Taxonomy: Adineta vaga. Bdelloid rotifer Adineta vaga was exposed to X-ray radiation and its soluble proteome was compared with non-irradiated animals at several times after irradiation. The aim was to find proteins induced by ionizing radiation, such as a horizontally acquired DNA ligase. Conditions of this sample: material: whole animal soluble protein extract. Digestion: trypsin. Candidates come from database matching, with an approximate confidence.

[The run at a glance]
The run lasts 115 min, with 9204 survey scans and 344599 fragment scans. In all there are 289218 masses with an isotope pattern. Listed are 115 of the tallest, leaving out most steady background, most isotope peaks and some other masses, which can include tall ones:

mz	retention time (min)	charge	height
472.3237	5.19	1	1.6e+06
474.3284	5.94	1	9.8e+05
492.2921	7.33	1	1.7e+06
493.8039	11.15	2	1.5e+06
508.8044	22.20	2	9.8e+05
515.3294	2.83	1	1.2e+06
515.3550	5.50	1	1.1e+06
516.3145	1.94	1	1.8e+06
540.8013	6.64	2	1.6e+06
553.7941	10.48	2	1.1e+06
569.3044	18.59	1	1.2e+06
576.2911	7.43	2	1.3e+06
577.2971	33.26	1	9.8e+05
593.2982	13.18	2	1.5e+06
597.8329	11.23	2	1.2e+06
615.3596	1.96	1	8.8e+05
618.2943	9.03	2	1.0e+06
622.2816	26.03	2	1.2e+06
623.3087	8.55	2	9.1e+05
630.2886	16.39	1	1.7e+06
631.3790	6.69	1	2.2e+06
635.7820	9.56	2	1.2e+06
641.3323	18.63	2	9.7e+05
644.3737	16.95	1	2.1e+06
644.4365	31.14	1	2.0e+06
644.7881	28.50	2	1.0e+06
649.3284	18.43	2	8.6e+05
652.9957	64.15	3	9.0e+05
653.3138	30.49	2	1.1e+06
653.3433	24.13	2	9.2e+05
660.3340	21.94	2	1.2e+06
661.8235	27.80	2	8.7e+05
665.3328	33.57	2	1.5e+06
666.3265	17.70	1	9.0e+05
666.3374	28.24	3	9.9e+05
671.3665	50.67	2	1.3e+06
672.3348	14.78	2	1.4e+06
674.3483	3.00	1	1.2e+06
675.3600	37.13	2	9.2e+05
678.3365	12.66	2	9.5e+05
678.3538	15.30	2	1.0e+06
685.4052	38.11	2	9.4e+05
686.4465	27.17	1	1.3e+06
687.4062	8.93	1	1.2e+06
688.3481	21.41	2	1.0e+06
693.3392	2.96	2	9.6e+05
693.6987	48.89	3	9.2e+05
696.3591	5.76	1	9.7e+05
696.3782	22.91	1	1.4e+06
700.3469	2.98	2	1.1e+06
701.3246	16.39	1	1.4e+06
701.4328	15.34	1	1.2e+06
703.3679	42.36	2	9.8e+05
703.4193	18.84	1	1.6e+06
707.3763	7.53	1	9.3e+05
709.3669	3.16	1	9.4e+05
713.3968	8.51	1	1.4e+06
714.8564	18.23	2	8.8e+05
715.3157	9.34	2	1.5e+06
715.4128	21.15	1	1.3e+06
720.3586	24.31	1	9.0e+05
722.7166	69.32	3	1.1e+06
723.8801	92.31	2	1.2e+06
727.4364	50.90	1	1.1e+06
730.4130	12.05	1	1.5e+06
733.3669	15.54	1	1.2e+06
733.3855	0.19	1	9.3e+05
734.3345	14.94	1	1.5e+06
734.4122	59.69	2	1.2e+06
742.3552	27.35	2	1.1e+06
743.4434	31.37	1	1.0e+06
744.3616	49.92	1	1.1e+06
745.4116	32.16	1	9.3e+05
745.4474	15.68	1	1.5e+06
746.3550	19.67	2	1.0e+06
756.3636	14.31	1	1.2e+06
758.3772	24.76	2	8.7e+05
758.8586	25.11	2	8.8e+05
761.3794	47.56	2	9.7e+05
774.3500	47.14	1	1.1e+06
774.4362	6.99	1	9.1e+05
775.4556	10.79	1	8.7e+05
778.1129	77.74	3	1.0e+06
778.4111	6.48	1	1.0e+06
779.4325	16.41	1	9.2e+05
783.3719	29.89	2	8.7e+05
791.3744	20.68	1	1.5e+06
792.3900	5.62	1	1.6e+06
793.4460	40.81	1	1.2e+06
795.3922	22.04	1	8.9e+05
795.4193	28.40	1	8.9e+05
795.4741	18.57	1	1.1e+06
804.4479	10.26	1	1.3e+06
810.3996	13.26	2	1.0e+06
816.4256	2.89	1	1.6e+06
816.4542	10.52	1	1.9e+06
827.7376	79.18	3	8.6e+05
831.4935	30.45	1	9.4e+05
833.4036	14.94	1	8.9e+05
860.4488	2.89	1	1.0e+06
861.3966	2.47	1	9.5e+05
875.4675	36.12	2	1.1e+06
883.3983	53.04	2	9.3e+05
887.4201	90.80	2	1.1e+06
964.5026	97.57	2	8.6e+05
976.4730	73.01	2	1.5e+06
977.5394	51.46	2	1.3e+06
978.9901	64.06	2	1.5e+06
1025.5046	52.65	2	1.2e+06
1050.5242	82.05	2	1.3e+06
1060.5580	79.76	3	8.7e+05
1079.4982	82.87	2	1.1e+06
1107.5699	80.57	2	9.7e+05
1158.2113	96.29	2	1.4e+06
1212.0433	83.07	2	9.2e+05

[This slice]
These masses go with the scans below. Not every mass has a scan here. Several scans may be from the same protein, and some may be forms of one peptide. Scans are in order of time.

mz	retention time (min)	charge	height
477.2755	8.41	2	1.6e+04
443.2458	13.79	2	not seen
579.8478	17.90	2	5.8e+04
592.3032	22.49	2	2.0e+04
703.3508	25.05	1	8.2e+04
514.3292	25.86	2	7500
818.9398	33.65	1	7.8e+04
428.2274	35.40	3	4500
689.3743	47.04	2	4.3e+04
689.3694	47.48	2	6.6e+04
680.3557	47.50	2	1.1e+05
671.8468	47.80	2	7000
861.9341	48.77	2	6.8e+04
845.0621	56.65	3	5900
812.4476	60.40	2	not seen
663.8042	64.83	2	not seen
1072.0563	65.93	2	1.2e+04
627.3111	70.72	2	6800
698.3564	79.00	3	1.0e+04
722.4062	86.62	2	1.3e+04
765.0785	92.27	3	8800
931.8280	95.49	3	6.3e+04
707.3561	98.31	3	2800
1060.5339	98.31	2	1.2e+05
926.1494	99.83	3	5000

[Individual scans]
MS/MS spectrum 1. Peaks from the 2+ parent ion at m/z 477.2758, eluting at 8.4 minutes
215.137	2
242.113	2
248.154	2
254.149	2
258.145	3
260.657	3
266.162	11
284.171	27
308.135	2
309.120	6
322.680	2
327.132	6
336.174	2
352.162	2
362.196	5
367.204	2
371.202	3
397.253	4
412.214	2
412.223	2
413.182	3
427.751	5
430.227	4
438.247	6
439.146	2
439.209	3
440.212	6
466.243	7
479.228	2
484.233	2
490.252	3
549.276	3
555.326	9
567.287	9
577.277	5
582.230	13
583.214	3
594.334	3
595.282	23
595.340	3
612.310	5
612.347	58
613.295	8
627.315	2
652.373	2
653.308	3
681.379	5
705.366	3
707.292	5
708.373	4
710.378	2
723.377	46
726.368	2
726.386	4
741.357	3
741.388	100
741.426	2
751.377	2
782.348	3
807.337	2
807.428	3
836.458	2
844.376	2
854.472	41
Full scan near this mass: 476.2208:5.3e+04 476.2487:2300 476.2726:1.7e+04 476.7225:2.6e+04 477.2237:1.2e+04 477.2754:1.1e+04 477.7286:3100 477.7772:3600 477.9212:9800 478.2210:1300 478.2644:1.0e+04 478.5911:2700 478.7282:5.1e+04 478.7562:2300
Fragment assignments:
215.137: internal TI
266.162: y2-H2O
284.171: y2
362.196: y7-H2O++
371.202: y7++
397.253: y3
555.326: y5
594.334: y6-H2O
612.347: y6
652.373: b7-H2O
723.377: y7-H2O
741.388: y7
807.428: b8
836.458: y8-H2O
854.472: y8
Interpretation: VLEGGTIHK (prob. 0.98)
Protein: Eukaryotic translation initiation factor 3 subunit M (XAT740_LOCUS38774, A0A815S9Y3, Adineta ricciae)

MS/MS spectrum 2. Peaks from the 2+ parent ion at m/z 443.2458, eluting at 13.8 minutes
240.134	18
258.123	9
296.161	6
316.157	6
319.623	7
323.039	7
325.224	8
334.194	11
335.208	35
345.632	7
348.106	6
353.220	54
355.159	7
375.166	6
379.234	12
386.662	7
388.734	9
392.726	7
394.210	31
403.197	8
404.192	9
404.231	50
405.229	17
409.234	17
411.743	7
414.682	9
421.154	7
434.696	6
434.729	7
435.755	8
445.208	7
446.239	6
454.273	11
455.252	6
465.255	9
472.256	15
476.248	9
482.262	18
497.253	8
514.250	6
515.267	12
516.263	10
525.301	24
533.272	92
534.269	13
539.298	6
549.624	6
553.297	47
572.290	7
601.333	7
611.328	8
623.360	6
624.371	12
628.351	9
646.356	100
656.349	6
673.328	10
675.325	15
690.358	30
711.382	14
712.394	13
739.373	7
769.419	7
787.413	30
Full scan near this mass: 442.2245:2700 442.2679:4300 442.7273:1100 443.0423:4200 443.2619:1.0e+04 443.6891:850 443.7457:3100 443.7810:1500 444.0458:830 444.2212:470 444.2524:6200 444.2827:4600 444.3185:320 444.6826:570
Fragment assignments:
240.134: b2
258.123: internal AW
325.224: a3
335.208: b3-H2O
353.220: b3
404.231: y3
434.729: precursor-NH3++
482.262: b4
515.267: y4-H2O
525.301: a5
533.272: y4
553.297: b5
628.351: y5-H2O
646.356: y5
711.382: a6
739.373: b6
Interpretation: [Glu->pyro-Glu]-EKLEAWK (prob. 0.55); none of these (prob. 0.45)
Protein: Eukaryotic translation initiation factor 3 subunit M (XAT740_LOCUS38774, A0A815S9Y3, Adineta ricciae), if the peptide is right

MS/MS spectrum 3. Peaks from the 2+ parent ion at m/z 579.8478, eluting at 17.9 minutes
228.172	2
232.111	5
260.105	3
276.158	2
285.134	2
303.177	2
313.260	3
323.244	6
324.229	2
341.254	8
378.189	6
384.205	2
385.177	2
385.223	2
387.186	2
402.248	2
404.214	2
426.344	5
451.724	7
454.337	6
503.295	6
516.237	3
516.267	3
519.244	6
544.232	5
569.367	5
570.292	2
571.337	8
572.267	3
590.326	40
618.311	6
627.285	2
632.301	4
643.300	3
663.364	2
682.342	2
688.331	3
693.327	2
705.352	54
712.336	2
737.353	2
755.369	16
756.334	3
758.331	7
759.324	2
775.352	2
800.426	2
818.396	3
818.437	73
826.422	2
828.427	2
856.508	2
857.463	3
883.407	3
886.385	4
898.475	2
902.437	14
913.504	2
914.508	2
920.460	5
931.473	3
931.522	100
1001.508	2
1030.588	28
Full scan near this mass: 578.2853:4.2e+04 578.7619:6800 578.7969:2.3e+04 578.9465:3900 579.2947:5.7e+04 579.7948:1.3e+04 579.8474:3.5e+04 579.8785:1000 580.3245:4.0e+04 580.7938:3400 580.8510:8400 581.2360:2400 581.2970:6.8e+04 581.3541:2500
Fragment assignments:
228.172: b2
303.177: y2
313.260: a3
323.244: b3-H2O
324.229: b3-NH3
341.254: b3
385.223: y3-NH3
402.248: y3
426.344: a4
454.337: b4
503.295: y4
569.367: b5
571.337: precursor-NH3++
590.326: y5
688.331: y6-NH3
705.352: y6
800.426: y7-H2O
818.437: y7
856.508: b8
913.504: y8-H2O
931.522: y8
1030.588: y9
Interpretation: KVIIDSTVQR (prob. 0.99)
Protein: Eukaryotic translation initiation factor 3 subunit M (XAT740_LOCUS38774, A0A815S9Y3, Adineta ricciae)

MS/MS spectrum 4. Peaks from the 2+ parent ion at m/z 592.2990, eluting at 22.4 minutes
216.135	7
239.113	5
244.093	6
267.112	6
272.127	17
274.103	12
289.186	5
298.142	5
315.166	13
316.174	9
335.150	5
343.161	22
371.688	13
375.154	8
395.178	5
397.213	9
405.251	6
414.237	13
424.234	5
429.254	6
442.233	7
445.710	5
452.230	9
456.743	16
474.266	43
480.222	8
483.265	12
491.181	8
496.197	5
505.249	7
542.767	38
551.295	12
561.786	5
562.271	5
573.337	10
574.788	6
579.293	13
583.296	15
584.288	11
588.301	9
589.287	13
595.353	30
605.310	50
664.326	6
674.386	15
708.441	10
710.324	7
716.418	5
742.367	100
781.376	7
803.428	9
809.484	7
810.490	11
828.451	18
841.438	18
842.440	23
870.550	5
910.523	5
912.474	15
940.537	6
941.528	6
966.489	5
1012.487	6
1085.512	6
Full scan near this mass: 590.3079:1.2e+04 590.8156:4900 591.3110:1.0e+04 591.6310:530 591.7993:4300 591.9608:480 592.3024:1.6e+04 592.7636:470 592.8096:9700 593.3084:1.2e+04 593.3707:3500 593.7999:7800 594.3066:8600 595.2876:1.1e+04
Fragment assignments:
244.093: internal GDA
272.127: b3
315.166: a4
343.161: b4
371.688: y6++
414.237: a5
442.233: b5
456.743: y8++
474.266: y4
505.249: b10++
542.767: y10++
551.295: a6
579.293: b6
583.296: precursor-H2O++
605.310: y5
710.324: b7
742.367: y6
781.376: b8
841.438: y7
912.474: y8
Interpretation: VGDAVHMAVER (prob. 0.99)
Protein: Alpha-catulin (EDS130_LOCUS8838, A0A813YBP7, Adineta ricciae)

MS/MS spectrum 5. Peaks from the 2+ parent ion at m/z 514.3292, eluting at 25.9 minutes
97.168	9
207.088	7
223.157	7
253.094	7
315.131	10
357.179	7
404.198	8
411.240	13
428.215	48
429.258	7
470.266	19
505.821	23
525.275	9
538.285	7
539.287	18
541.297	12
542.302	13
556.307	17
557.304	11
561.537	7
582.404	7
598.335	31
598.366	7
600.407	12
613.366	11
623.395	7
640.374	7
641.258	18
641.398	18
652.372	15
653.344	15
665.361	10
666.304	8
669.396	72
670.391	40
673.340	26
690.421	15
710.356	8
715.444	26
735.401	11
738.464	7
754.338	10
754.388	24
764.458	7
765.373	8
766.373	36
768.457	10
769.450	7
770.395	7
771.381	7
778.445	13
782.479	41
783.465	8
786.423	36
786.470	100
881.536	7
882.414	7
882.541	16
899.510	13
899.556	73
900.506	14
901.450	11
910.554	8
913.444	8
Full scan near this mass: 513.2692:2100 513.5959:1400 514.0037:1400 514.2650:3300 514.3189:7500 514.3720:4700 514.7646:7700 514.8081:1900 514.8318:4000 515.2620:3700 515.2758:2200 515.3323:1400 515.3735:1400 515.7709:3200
Fragment assignments:
315.131: internal ADQ
357.179: internal DQI
428.215: internal LADQ
505.821: precursor-NH3++
539.287: b5-NH3
556.307: b5
600.407: y5
641.398: a6
652.372: b6-NH3
669.396: b6
715.444: y6
764.458: b7-H2O
768.457: y7-H2O
769.450: y7-NH3
782.479: b7
786.470: y7
881.536: b8
882.541: y8-NH3
899.556: y8
Interpretation: KLADQIIVK (prob. 0.98)
Protein: Ribosome-recycling factor, mitochondrial (XAT740_LOCUS9972, A0A814CCH5, Adineta ricciae)

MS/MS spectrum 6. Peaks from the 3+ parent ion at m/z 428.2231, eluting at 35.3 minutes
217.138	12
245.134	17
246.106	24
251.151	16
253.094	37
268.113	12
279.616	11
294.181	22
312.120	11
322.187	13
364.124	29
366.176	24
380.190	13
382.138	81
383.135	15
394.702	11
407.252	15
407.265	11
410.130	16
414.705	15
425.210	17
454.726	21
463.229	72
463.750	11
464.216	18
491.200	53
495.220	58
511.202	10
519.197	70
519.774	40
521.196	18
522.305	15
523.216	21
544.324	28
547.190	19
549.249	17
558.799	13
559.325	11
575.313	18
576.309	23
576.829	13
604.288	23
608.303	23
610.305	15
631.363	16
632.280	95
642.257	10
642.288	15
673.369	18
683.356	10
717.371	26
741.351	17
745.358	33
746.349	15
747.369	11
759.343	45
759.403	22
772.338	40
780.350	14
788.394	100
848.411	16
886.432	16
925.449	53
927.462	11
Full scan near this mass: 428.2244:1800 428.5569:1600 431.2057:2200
Fragment assignments: nothing assigned
Interpretation: unidentified

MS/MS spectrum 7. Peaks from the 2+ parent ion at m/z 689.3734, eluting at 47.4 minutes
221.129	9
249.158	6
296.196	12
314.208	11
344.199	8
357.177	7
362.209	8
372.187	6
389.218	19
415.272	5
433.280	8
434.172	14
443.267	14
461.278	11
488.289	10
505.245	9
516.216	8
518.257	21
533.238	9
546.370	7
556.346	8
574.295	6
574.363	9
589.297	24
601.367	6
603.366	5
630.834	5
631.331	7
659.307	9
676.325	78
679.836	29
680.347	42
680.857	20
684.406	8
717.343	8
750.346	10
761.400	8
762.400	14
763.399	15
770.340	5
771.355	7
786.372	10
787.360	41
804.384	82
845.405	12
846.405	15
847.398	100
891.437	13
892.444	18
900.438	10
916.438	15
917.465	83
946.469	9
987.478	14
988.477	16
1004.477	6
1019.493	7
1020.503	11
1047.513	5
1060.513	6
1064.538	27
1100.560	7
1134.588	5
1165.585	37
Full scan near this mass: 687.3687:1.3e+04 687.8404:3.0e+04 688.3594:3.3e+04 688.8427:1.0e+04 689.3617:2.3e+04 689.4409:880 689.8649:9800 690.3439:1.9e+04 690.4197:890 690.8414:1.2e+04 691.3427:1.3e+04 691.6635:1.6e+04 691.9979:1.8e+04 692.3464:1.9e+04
Fragment assignments:
296.196: b3-H2O
314.208: b3
344.199: internal LTF-H2O
362.209: internal LTF
372.187: y3-NH3
389.218: y3
433.280: a4
443.267: b4-H2O
461.278: b4
518.257: y4
546.370: a5
556.346: b5-H2O
574.295: y10-H2O++
574.363: b5
589.297: y5
630.834: y11-H2O++
631.331: y11-NH3++
659.307: y6-NH3
676.325: y6
680.857: precursor-NH3++
684.406: b6-H2O
786.372: y7-H2O
787.360: y7-NH3
804.384: y7
900.438: y8-NH3
917.465: y8
1047.513: y9-NH3
1064.538: y9
1165.585: y10
Interpretation: VLTFLQSAENQK (prob. 0.99)
Protein: Eukaryotic translation initiation factor 3 subunit M (XAT740_LOCUS38774, A0A815S9Y3, Adineta ricciae)

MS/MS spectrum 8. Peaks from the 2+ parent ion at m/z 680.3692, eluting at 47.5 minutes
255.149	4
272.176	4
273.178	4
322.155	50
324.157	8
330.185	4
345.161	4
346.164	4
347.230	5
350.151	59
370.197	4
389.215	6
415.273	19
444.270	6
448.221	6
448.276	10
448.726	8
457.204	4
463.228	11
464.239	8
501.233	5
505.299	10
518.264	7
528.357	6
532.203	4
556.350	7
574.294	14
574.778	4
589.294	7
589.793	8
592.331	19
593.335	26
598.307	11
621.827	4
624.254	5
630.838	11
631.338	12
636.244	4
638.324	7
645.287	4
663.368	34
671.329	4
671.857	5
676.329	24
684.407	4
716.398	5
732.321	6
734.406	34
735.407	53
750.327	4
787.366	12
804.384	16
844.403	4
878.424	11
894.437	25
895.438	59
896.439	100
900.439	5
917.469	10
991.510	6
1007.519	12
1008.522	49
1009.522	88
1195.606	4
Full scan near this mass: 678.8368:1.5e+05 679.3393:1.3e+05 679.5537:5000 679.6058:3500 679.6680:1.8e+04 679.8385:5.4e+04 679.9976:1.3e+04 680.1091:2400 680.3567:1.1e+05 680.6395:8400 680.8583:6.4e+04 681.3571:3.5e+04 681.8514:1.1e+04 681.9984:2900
Fragment assignments:
389.215: y3
501.233: y4-NH3
518.264: y4
528.357: a5
556.350: b5
574.294: y10++
589.294: y5
621.827: y11-H2O++
630.838: y11++
631.338: y11++ isotope
671.857: precursor-NH3++
676.329: y6
684.407: b6
787.366: y7-NH3
804.384: y7
900.439: y8-NH3
917.469: y8
1195.606: b11-H2O
Interpretation: VLT[Dehydrated]FLQSAENQK (prob. 0.40); none of these (prob. 0.60)
Protein: Eukaryotic translation initiation factor 3 subunit M (XAT740_LOCUS38774, A0A815S9Y3, Adineta ricciae), if the peptide is right

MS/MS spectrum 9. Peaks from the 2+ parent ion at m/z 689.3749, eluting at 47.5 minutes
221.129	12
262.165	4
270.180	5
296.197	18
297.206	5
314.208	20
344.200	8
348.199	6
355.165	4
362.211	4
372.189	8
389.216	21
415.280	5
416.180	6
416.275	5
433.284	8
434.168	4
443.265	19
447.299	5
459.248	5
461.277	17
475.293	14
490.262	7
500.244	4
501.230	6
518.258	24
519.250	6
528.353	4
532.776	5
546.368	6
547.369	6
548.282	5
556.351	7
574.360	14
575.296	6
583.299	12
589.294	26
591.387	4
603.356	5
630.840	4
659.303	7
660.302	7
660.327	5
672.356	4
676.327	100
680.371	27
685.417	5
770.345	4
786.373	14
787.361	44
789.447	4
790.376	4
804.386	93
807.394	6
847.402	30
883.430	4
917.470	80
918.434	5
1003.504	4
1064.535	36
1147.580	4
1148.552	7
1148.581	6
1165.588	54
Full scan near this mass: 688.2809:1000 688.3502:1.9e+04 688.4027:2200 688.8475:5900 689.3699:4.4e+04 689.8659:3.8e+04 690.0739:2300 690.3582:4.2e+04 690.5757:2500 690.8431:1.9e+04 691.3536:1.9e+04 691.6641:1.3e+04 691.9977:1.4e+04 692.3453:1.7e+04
The same precursor as scan 7 and at about the same time. Recurring here: that scan's y3, y4, y5, y6, y7, y8, y9 and y10.
Fragment assignments:
296.197: b3-H2O
314.208: b3
344.200: internal LTF-H2O
362.211: internal LTF
372.189: y3-NH3
389.216: y3
416.180: internal QSAE
433.284: a4
443.265: b4-H2O
461.277: b4
475.293: internal LTFL
500.244: y4-H2O
501.230: y4-NH3
518.258: y4
532.776: y9++
546.368: a5
556.351: b5-H2O
574.360: b5
583.299: y10++
589.294: y5
659.303: y6-NH3
676.327: y6
680.371: precursor-H2O++
786.373: y7-H2O
787.361: y7-NH3
789.447: b7
804.386: y7
917.470: y8
1064.535: y9
1147.580: y10-H2O
1148.552: y10-NH3
1148.581: y10-H2O isotope
1165.588: y10
Interpretation: VLTFLQSAENQK (prob. 0.99)
Protein: Eukaryotic translation initiation factor 3 subunit M (XAT740_LOCUS38774, A0A815S9Y3, Adineta ricciae)

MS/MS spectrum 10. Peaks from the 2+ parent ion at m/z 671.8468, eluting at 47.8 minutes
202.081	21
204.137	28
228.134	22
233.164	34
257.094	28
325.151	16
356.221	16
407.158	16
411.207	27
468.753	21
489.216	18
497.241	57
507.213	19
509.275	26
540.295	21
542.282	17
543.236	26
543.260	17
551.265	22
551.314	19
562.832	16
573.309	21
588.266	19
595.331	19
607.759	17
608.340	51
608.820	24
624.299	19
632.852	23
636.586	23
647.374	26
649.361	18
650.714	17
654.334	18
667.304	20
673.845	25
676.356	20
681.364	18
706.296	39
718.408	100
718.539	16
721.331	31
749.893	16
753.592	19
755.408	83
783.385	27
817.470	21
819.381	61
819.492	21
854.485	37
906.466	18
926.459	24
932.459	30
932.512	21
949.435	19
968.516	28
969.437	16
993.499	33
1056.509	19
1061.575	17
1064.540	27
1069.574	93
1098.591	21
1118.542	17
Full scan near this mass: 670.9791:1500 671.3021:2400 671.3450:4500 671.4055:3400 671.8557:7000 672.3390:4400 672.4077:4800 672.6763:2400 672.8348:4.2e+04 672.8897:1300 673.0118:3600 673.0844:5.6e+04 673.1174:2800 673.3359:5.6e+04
Fragment assignments:
489.216: b4
509.275: y4
608.340: y5
755.408: y6
854.485: y7
968.516: y8
1069.574: y9
Interpretation: LC[Carbamidomethyl]TNVFVYQAK (prob. 0.99)
Protein: Alpha-catulin (EDS130_LOCUS8838, A0A813YBP7, Adineta ricciae)

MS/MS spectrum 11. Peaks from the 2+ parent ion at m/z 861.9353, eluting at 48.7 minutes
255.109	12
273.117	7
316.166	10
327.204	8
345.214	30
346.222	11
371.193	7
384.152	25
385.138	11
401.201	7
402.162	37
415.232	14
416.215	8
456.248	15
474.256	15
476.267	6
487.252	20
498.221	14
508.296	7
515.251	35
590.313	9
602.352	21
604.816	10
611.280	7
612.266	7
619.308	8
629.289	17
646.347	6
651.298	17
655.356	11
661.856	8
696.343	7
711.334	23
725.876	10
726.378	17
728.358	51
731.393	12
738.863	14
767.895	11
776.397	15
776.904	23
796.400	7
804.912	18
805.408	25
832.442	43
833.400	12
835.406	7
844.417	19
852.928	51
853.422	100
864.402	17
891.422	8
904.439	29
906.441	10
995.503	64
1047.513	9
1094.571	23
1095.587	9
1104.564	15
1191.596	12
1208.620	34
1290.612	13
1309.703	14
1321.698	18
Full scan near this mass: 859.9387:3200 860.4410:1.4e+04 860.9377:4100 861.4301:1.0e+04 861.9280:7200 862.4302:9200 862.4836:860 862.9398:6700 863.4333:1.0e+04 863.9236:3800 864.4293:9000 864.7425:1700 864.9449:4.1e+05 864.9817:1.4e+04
Fragment assignments:
316.166: b3-H2O
401.201: internal ESIA
415.232: b4-H2O
476.267: y4
590.313: y5
619.308: b6
738.863: y14++
833.400: y7
852.928: precursor-H2O++
853.422: precursor-NH3++
904.439: y8
1104.564: y10
1290.612: y12
Interpretation: FVSVGESIANENSEIK (prob. 0.90)
Protein: a variant or close relative of Alpha-catulin (EDS130_LOCUS8838, A0A813YBP7, Adineta ricciae)

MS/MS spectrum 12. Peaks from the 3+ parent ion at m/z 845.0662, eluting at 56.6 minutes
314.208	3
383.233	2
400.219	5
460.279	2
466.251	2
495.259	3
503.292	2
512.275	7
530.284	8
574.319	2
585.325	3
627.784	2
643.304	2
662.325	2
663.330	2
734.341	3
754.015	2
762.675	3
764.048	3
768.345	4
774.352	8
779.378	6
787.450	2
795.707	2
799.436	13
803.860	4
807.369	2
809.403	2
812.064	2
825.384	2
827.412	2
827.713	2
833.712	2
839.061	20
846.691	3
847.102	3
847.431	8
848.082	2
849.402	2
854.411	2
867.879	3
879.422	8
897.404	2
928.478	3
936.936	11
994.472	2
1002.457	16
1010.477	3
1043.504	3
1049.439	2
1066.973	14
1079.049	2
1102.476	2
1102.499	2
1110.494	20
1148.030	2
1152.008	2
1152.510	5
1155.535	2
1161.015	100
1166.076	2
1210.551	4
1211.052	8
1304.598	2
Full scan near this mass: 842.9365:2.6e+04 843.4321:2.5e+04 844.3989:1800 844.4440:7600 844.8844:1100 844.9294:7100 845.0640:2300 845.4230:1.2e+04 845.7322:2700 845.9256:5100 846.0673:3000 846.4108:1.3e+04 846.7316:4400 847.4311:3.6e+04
Fragment assignments:
314.208: b3
383.233: b4-H2O
400.219: y7++
460.279: y4
512.275: b5-H2O
530.284: b5
574.319: y5
774.352: y20+++
779.378: y13++
799.436: y7
807.369: y21+++
839.061: precursor-H2O+++
867.879: b15++
879.422: y15++
928.478: y8
936.936: y16++
1002.457: y17++
1043.504: y9
1066.973: y18++
1110.494: y19++
1152.008: y20-H2O++
1152.510: y20-NH3++
1161.015: y20++
1210.551: y21++
1211.052: y21++ isotope
1304.598: b12
Interpretation: LVTSEMDAEAEKWDEPQNEIAK (prob. 0.99)
Protein: Alpha-catulin (EDS130_LOCUS8838, A0A813YBP7, Adineta ricciae)

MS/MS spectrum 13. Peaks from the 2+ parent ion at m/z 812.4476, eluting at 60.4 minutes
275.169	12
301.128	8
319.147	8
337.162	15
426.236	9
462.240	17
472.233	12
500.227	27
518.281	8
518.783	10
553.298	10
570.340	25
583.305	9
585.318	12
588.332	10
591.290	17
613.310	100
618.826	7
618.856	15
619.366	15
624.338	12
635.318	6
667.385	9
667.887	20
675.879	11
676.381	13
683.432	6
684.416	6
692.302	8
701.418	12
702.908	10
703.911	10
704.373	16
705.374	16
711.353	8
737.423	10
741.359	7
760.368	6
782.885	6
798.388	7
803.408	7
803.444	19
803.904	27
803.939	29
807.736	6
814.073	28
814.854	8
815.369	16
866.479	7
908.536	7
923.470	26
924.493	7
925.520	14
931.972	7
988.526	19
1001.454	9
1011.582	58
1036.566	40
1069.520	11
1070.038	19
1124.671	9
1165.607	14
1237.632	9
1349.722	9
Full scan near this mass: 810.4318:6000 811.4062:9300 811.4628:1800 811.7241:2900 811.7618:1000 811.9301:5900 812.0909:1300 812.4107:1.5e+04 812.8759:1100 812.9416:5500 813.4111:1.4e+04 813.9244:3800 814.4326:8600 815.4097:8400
Fragment assignments:
275.169: y2
319.147: b3-H2O
337.162: b3
462.240: b8++
472.233: a4
500.227: b4
518.783: b9++
553.298: internal PNVLE
583.305: b10++
585.318: a5
588.332: y5
613.310: b5
618.826: b11++
624.338: internal PNVLEA
701.418: y6
803.444: precursor-H2O++
803.939: precursor-NH3++
923.470: b8
1011.582: y9
1036.566: b9
1124.671: y10
1165.607: b10
1349.722: b12
Interpretation: HAQYIPNVLEAIQK (prob. 0.99)
Protein: Ribosome-recycling factor, mitochondrial (XAT740_LOCUS9972, A0A814CCH5, Adineta ricciae)

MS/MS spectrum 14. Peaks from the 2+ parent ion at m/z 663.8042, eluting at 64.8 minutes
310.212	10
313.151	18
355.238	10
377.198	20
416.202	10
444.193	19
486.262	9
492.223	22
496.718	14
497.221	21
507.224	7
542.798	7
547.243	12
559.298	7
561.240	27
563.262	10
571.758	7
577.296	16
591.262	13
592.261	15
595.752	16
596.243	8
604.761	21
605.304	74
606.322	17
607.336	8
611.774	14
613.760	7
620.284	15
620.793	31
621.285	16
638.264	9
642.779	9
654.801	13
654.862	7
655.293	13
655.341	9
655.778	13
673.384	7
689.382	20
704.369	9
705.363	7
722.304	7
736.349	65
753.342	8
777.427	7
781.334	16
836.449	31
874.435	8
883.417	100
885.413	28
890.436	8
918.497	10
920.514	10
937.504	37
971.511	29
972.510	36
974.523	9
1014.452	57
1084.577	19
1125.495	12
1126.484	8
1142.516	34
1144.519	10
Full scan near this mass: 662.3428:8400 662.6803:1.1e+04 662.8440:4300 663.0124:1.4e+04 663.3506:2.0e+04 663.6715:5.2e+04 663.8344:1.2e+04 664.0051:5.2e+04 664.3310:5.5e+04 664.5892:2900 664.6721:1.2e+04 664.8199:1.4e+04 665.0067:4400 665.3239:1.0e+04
Fragment assignments:
313.151: b3
377.198: y3
444.193: b4
492.223: y4
507.224: internal FMID
563.262: a5
571.758: y9++
591.262: b5
605.304: y5
611.774: y10-NH3++
620.284: y10++
654.801: precursor-H2O++
655.293: precursor-NH3++
722.304: b6
736.349: y6
883.417: y7
1014.452: y8
1125.495: y9-NH3
1142.516: y9
Interpretation: SPQMFMIDMAR (prob. 0.99)
Protein: a variant or close relative of Ribosome-recycling factor, mitochondrial (XAT740_LOCUS9972, A0A814CCH5, Adineta ricciae)

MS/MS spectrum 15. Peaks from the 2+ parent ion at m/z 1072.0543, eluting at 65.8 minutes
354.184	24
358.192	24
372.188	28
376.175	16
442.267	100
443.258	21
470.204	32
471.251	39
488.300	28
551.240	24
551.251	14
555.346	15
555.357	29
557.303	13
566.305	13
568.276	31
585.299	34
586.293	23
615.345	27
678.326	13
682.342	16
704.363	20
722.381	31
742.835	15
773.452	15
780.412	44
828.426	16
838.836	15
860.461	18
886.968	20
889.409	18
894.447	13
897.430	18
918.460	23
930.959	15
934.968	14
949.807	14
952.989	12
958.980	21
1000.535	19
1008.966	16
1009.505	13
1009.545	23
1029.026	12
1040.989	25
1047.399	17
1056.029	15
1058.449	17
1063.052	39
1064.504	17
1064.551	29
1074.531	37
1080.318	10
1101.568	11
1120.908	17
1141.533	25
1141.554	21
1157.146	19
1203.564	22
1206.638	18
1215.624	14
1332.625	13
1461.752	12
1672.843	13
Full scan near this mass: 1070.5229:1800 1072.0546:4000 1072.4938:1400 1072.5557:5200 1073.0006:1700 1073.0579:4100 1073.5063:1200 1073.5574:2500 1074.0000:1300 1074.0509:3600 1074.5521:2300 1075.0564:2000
Fragment assignments:
354.184: b4-H2O
372.188: b4
442.267: y4
443.258: a5
471.251: b5
555.346: y5
557.303: a6
568.276: b6-NH3
585.299: b6
682.342: b7
722.381: y13-H2O++
828.426: y15-NH3++
934.968: y17-NH3++
1063.052: precursor-H2O++
1461.752: y13
1672.843: y15
Interpretation: SGLNVNPQQDGTTLYLPTPK (prob. 0.90)
Protein: Ribosome-recycling factor, mitochondrial (XAT740_LOCUS9972, A0A814CCH5, Adineta ricciae)

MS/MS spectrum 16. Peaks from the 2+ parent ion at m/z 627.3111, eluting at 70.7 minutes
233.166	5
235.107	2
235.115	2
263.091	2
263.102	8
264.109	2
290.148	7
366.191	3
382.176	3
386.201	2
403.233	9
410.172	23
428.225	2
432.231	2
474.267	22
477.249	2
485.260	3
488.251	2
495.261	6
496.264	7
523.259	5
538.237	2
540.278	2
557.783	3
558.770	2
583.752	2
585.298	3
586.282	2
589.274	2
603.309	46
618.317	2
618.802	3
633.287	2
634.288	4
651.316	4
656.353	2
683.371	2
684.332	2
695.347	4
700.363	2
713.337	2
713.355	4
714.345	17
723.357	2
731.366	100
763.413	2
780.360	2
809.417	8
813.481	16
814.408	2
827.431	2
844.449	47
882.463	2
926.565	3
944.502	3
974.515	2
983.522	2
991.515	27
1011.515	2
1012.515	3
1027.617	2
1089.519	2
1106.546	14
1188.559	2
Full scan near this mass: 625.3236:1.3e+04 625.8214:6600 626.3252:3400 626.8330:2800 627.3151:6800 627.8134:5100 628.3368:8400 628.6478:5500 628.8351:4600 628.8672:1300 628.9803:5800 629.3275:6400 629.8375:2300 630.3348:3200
Fragment assignments:
235.107: a2
263.102: b2
290.148: y2
366.191: y6++
382.176: a3
386.201: y3-NH3
403.233: y3
410.172: b3
474.267: y4
495.261: a4
496.264: y8++
523.259: b4
585.298: y5-H2O
586.282: y5-NH3
603.309: y5
618.317: precursor-H2O++
618.802: precursor-NH3++
634.288: b5-NH3
651.316: b5
713.355: y6-H2O
714.345: y6-NH3
731.366: y6
780.360: b6
827.431: y7-NH3
844.449: y7
991.515: y8
1089.519: y9-NH3
1106.546: y9
Interpretation: FDFLQEAIDR (prob. 0.99)
Protein: Alpha-catulin (EDS130_LOCUS8838, A0A813YBP7, Adineta ricciae)

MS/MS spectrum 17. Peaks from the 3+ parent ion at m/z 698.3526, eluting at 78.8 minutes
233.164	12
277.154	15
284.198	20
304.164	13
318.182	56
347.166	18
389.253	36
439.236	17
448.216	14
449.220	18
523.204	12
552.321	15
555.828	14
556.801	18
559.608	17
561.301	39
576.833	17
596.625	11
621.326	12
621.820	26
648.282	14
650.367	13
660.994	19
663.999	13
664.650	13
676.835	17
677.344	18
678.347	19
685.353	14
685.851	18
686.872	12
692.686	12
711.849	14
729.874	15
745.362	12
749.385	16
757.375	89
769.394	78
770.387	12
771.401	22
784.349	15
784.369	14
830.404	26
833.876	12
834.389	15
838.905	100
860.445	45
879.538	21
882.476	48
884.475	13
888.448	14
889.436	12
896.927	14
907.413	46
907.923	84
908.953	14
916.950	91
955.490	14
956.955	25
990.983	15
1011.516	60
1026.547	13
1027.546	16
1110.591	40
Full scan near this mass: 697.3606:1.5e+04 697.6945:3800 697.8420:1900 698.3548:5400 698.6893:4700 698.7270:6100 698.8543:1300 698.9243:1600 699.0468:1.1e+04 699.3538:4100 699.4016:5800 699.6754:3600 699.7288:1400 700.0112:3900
Fragment assignments:
233.164: a2
304.164: internal FGV
318.182: b3
347.166: y3
448.216: y4
561.301: y5
621.326: y11++
676.835: y12-NH3++
685.353: y12++
685.851: y12++ isotope
692.686: precursor-NH3+++
757.375: y14++
769.394: y7
830.404: y15-NH3++
838.905: y15++
882.476: y8
888.448: y16++
916.950: y17++
1011.516: y9
1110.591: y10
Interpretation: LFGVYGSQMVELAHLTGDR (prob. 0.99)
Protein: Alpha-catulin (EDS130_LOCUS8838, A0A813YBP7, Adineta ricciae)

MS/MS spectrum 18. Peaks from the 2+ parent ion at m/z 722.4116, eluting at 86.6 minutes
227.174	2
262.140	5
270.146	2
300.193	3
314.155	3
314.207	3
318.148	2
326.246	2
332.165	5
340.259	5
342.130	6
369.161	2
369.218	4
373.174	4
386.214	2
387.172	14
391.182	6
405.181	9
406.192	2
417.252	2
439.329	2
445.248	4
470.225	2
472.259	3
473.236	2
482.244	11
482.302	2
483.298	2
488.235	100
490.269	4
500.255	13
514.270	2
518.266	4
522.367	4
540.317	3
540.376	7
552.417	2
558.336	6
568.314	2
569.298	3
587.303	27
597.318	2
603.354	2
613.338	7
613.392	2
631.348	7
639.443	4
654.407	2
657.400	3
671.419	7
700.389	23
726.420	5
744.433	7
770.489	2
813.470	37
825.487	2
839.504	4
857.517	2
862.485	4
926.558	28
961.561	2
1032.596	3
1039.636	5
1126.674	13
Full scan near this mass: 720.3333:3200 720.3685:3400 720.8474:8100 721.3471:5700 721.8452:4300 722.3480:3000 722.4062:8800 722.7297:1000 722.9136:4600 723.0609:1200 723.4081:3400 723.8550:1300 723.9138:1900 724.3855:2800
Fragment assignments:
227.174: internal LI
262.140: y2
314.155: internal MSL-H2O
314.207: internal SLI
318.148: b3
326.246: internal LLV
332.165: internal MSL
340.259: internal LIL
342.130: internal PED
373.174: y3-H2O
387.172: b4-H2O
391.182: y3
405.181: b4
439.329: internal ILLV
445.248: internal MSLI
470.225: y4-H2O
488.235: y4
490.269: a5
500.255: b5-H2O
518.266: b5
569.298: y5-H2O
587.303: y5
603.354: a6
613.338: b6-H2O
631.348: b6
700.389: y6
726.420: b7-H2O
744.433: b7
813.470: y7
839.504: b8-H2O
857.517: b8
926.558: y8
1039.636: y9
1126.674: y10
Interpretation: SVMSLILLVPEDK (prob. 0.99)
Protein: a variant or close relative of Eukaryotic translation initiation factor 3 subunit M (XAT740_LOCUS38774, A0A815S9Y3, Adineta ricciae)

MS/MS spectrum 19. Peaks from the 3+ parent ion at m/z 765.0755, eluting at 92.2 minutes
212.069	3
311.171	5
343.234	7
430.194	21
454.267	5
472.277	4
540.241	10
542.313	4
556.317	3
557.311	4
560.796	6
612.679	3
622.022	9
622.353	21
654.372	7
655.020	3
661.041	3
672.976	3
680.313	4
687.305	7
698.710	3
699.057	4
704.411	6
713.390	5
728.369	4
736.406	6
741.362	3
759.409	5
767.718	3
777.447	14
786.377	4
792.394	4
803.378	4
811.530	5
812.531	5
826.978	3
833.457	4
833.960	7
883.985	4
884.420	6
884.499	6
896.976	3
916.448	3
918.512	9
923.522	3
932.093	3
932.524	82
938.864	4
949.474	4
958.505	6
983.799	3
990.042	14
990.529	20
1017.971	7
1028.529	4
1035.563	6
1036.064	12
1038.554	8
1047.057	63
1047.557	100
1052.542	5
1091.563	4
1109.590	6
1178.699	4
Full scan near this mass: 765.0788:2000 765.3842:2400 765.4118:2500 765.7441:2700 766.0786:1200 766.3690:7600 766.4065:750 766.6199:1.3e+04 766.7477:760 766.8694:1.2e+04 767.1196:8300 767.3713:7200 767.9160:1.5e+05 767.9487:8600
Fragment assignments:
311.171: internal PNV
343.234: y3
430.194: b4
454.267: y4-H2O
472.277: y4
557.311: internal PNVFV
654.372: y11++
759.409: precursor-NH3+++
777.447: y13++
811.530: y7
812.531: y7 isotope
826.978: y14++
923.522: y16-H2O++
932.524: y16++
990.042: y17++
1038.554: y18-NH3++
1047.057: y18++
1047.557: y18++ isotope
Interpretation: SINDPNVFVMDHLLLLEPVK (prob. 0.99)
Protein: Eukaryotic translation initiation factor 3 subunit M (XAT740_LOCUS38774, A0A815S9Y3, Adineta ricciae)

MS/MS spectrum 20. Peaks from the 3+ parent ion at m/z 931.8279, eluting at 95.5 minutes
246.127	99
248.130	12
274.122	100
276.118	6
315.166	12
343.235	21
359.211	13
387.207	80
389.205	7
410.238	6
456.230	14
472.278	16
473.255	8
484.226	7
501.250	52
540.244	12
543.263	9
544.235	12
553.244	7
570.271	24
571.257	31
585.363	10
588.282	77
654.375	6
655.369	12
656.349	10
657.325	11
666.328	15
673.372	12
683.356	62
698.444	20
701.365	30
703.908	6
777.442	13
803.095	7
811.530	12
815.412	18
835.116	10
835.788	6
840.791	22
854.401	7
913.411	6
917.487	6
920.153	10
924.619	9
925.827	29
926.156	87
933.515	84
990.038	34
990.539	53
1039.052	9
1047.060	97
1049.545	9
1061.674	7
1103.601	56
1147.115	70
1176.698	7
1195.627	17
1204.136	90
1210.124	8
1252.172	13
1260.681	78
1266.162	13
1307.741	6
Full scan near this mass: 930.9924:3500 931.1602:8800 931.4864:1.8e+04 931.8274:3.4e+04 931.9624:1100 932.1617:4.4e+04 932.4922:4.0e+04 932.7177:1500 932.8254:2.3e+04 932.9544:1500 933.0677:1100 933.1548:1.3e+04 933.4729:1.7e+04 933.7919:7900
Relative to scan 19, the neutral mass is about 500.26 Da heavier. Recurring here: that scan's y3, y4, y7, y11++, y13++, y17++ and y18++.
Fragment assignments:
246.127: a2
274.122: b2
315.166: internal INS
343.235: y3
359.211: a3
387.207: b3
472.278: y4
473.255: a4
484.226: b4-NH3
501.250: b4
570.271: b5-H2O
571.257: b5-NH3
585.363: y5
588.282: b5
654.375: y11++
673.372: a6
683.356: b6-H2O
698.444: y6
701.365: b6
703.908: y12++
777.442: y13++
803.095: y21+++
811.530: y7
815.412: b7
840.791: y22+++
913.411: b8-NH3
924.619: y8
925.827: precursor-H2O+++
926.156: precursor-NH3+++
990.038: y17++
990.539: y17++ isotope
1047.060: y18++
1061.674: y9
1103.601: y19++
1147.115: y20++
1176.698: y10
1195.627: y21-NH3++
1204.136: y21++
1252.172: y22-NH3++
1260.681: y22++
1307.741: y11
Interpretation: C[Carbamidomethyl]IINSINDPNVFVMDHLLLLEPVK (prob. 0.99)
Protein: a variant or close relative of Eukaryotic translation initiation factor 3 subunit M (XAT740_LOCUS38774, A0A815S9Y3, Adineta ricciae)

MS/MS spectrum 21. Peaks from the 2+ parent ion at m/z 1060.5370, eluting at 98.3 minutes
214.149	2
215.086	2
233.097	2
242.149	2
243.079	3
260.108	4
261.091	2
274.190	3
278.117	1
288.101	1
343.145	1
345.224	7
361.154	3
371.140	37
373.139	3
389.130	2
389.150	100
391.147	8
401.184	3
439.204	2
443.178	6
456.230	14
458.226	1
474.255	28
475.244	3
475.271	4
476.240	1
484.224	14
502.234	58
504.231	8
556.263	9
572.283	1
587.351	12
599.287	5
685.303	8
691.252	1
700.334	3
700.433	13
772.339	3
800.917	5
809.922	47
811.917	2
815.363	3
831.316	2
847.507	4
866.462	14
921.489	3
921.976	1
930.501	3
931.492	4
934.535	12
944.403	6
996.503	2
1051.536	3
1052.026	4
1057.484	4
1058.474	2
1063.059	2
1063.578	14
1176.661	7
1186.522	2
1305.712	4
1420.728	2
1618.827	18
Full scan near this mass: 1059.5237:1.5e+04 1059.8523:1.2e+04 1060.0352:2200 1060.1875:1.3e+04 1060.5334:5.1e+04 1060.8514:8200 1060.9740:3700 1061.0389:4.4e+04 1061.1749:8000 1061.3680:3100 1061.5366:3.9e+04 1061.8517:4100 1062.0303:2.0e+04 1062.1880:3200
Fragment assignments:
233.097: a2
242.149: internal QI
243.079: b2-H2O
260.108: internal MQ
261.091: b2
274.190: y2
345.224: y3
361.154: a3
371.140: b3-H2O
389.150: b3
443.178: internal PTDE
484.224: b4-H2O
502.234: b4
556.263: internal PTDEI
587.351: y5
599.287: b5
685.303: internal PTDEIE
700.334: b6
700.433: y6
800.917: y14-H2O++
809.922: y14++
815.363: b7
847.507: y7
866.462: y15++
921.489: y16-H2O++
921.976: y16-NH3++
930.501: y16++
934.535: y8
944.403: b8
1051.536: precursor-H2O++
1052.026: precursor-NH3++
1057.484: b9
1063.578: y9
1176.661: y10
1186.522: b10
1305.712: y11
1420.728: y12
1618.827: y14
Interpretation: EMQIPTDEIESFIIEAVR (prob. 0.99)
Protein: Eukaryotic translation initiation factor 3 subunit M (XAT740_LOCUS38774, A0A815S9Y3, Adineta ricciae)

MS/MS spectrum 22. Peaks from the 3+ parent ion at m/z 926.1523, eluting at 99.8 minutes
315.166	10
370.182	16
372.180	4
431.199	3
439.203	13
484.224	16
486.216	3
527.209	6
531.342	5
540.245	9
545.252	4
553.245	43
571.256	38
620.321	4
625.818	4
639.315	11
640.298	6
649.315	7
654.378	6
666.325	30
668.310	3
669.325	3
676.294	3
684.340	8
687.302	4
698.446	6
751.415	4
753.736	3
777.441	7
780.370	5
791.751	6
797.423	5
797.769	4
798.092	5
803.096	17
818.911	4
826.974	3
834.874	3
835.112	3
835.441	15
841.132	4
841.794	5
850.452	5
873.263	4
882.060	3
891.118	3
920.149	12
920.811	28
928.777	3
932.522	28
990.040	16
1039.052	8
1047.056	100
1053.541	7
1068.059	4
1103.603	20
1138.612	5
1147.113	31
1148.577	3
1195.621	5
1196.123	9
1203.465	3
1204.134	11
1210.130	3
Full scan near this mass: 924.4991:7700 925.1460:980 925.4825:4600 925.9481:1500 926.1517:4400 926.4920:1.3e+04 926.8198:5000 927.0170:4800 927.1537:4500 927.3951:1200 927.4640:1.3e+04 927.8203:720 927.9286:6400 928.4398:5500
Fragment assignments:
315.166: internal INS
370.182: b3
484.224: b4
531.342: y9++
553.245: b5-H2O
571.256: b5
654.378: y11++
666.325: b6-H2O
684.340: b6
698.446: y6
777.441: y13++
780.370: b7-H2O
803.096: y21+++
826.974: y14++
920.149: precursor-H2O+++
932.522: y16++
990.040: y17++
1047.056: y18++
1103.603: y19++
1138.612: y20-NH3++
1147.113: y20++
1195.621: y21-NH3++
1196.123: y21-NH3++ isotope
1204.134: y21++
Interpretation: C[Pyro-carbamidomethyl]IINSINDPNVFVMDHLLLLEPVK (prob. 0.40); none of these (prob. 0.60)
Protein: a variant or close relative of Eukaryotic translation initiation factor 3 subunit M (XAT740_LOCUS38774, A0A815S9Y3, Adineta ricciae), if the peptide is right

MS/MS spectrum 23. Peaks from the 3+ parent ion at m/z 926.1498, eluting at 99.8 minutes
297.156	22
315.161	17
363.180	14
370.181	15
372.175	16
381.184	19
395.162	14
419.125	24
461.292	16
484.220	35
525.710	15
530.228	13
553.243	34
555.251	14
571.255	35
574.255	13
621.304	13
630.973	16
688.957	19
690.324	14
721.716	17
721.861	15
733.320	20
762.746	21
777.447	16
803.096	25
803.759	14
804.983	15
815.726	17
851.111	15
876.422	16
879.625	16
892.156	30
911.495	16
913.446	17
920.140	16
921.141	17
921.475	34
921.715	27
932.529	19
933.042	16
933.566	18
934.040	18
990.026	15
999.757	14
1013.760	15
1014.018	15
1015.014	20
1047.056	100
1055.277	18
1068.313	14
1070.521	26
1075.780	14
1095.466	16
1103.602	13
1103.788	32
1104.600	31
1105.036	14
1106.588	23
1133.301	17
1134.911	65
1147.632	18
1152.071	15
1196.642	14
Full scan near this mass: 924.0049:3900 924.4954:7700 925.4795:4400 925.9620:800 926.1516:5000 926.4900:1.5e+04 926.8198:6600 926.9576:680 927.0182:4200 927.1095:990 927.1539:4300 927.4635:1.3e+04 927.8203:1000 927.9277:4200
Fragment assignments:
370.181: b3
484.220: b4
553.243: b5-H2O
571.255: b5
777.447: y13++
803.096: y21+++
920.140: precursor-H2O+++
932.529: y16++
990.026: y17++
1047.056: y18++
1103.602: y19++
Interpretation: C[Pyro-carbamidomethyl]IINSINDPNVFVMDHLLLLEPVK (prob. 0.40); none of these (prob. 0.60)
Protein: a variant or close relative of Eukaryotic translation initiation factor 3 subunit M (XAT740_LOCUS38774, A0A815S9Y3, Adineta ricciae), if the peptide is right

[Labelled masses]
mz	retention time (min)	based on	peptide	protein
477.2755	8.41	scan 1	VLEGGTIHK	Eukaryotic translation initiation factor 3 subunit M (A0A815S9Y3)
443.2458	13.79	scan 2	[Glu->pyro-Glu]-EKLEAWK (uncertain)	Eukaryotic translation initiation factor 3 subunit M (A0A815S9Y3), if the peptide is right
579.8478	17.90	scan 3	KVIIDSTVQR	Eukaryotic translation initiation factor 3 subunit M (A0A815S9Y3)
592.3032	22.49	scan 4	VGDAVHMAVER	Alpha-catulin (A0A813YBP7)
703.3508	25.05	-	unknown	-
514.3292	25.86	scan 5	KLADQIIVK	Ribosome-recycling factor, mitochondrial (A0A814CCH5)
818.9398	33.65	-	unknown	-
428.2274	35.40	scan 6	unknown	-
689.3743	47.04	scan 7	VLTFLQSAENQK	Eukaryotic translation initiation factor 3 subunit M (A0A815S9Y3)
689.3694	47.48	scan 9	VLTFLQSAENQK	Eukaryotic translation initiation factor 3 subunit M (A0A815S9Y3)
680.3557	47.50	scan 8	VLT[Dehydrated]FLQSAENQK (only a guess)	Eukaryotic translation initiation factor 3 subunit M (A0A815S9Y3), if the peptide is right
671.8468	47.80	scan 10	LC[Carbamidomethyl]TNVFVYQAK	Alpha-catulin (A0A813YBP7)
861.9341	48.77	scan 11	FVSVGESIANENSEIK	a variant or close relative of Alpha-catulin (A0A813YBP7)
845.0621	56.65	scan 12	LVTSEMDAEAEKWDEPQNEIAK	Alpha-catulin (A0A813YBP7)
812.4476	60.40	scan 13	HAQYIPNVLEAIQK	Ribosome-recycling factor, mitochondrial (A0A814CCH5)
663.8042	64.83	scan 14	SPQMFMIDMAR	a variant or close relative of Ribosome-recycling factor, mitochondrial (A0A814CCH5)
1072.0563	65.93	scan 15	SGLNVNPQQDGTTLYLPTPK	Ribosome-recycling factor, mitochondrial (A0A814CCH5)
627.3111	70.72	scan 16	FDFLQEAIDR	Alpha-catulin (A0A813YBP7)
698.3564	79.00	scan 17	LFGVYGSQMVELAHLTGDR	Alpha-catulin (A0A813YBP7)
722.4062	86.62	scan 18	SVMSLILLVPEDK	a variant or close relative of Eukaryotic translation initiation factor 3 subunit M (A0A815S9Y3)
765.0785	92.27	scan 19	SINDPNVFVMDHLLLLEPVK	Eukaryotic translation initiation factor 3 subunit M (A0A815S9Y3)
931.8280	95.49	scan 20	C[Carbamidomethyl]IINSINDPNVFVMDHLLLLEPVK	a variant or close relative of Eukaryotic translation initiation factor 3 subunit M (A0A815S9Y3)
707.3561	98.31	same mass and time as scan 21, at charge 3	EMQIPTDEIESFIIEAVR	Eukaryotic translation initiation factor 3 subunit M (A0A815S9Y3)
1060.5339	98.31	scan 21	EMQIPTDEIESFIIEAVR	Eukaryotic translation initiation factor 3 subunit M (A0A815S9Y3)
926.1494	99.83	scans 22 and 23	C[Pyro-carbamidomethyl]IINSINDPNVFVMDHLLLLEPVK (only a guess)	a variant or close relative of Eukaryotic translation initiation factor 3 subunit M (A0A815S9Y3), if the peptide is right

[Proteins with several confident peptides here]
- Scans 1, 3, 7, 9, 18, 19, 20 and 21: 7 peptides of Eukaryotic translation initiation factor 3 subunit M (XAT740_LOCUS38774, A0A815S9Y3, Adineta ricciae) or of its close relatives. Scans 2, 8, 22 and 23 may belong here too.
- Scans 4, 10, 11, 12, 16 and 17: 6 peptides of Alpha-catulin (EDS130_LOCUS8838, A0A813YBP7, Adineta ricciae) or of its close relatives.
- Scans 5, 13, 14 and 15: 4 peptides of Ribosome-recycling factor, mitochondrial (XAT740_LOCUS9972, A0A814CCH5, Adineta ricciae) or of its close relatives.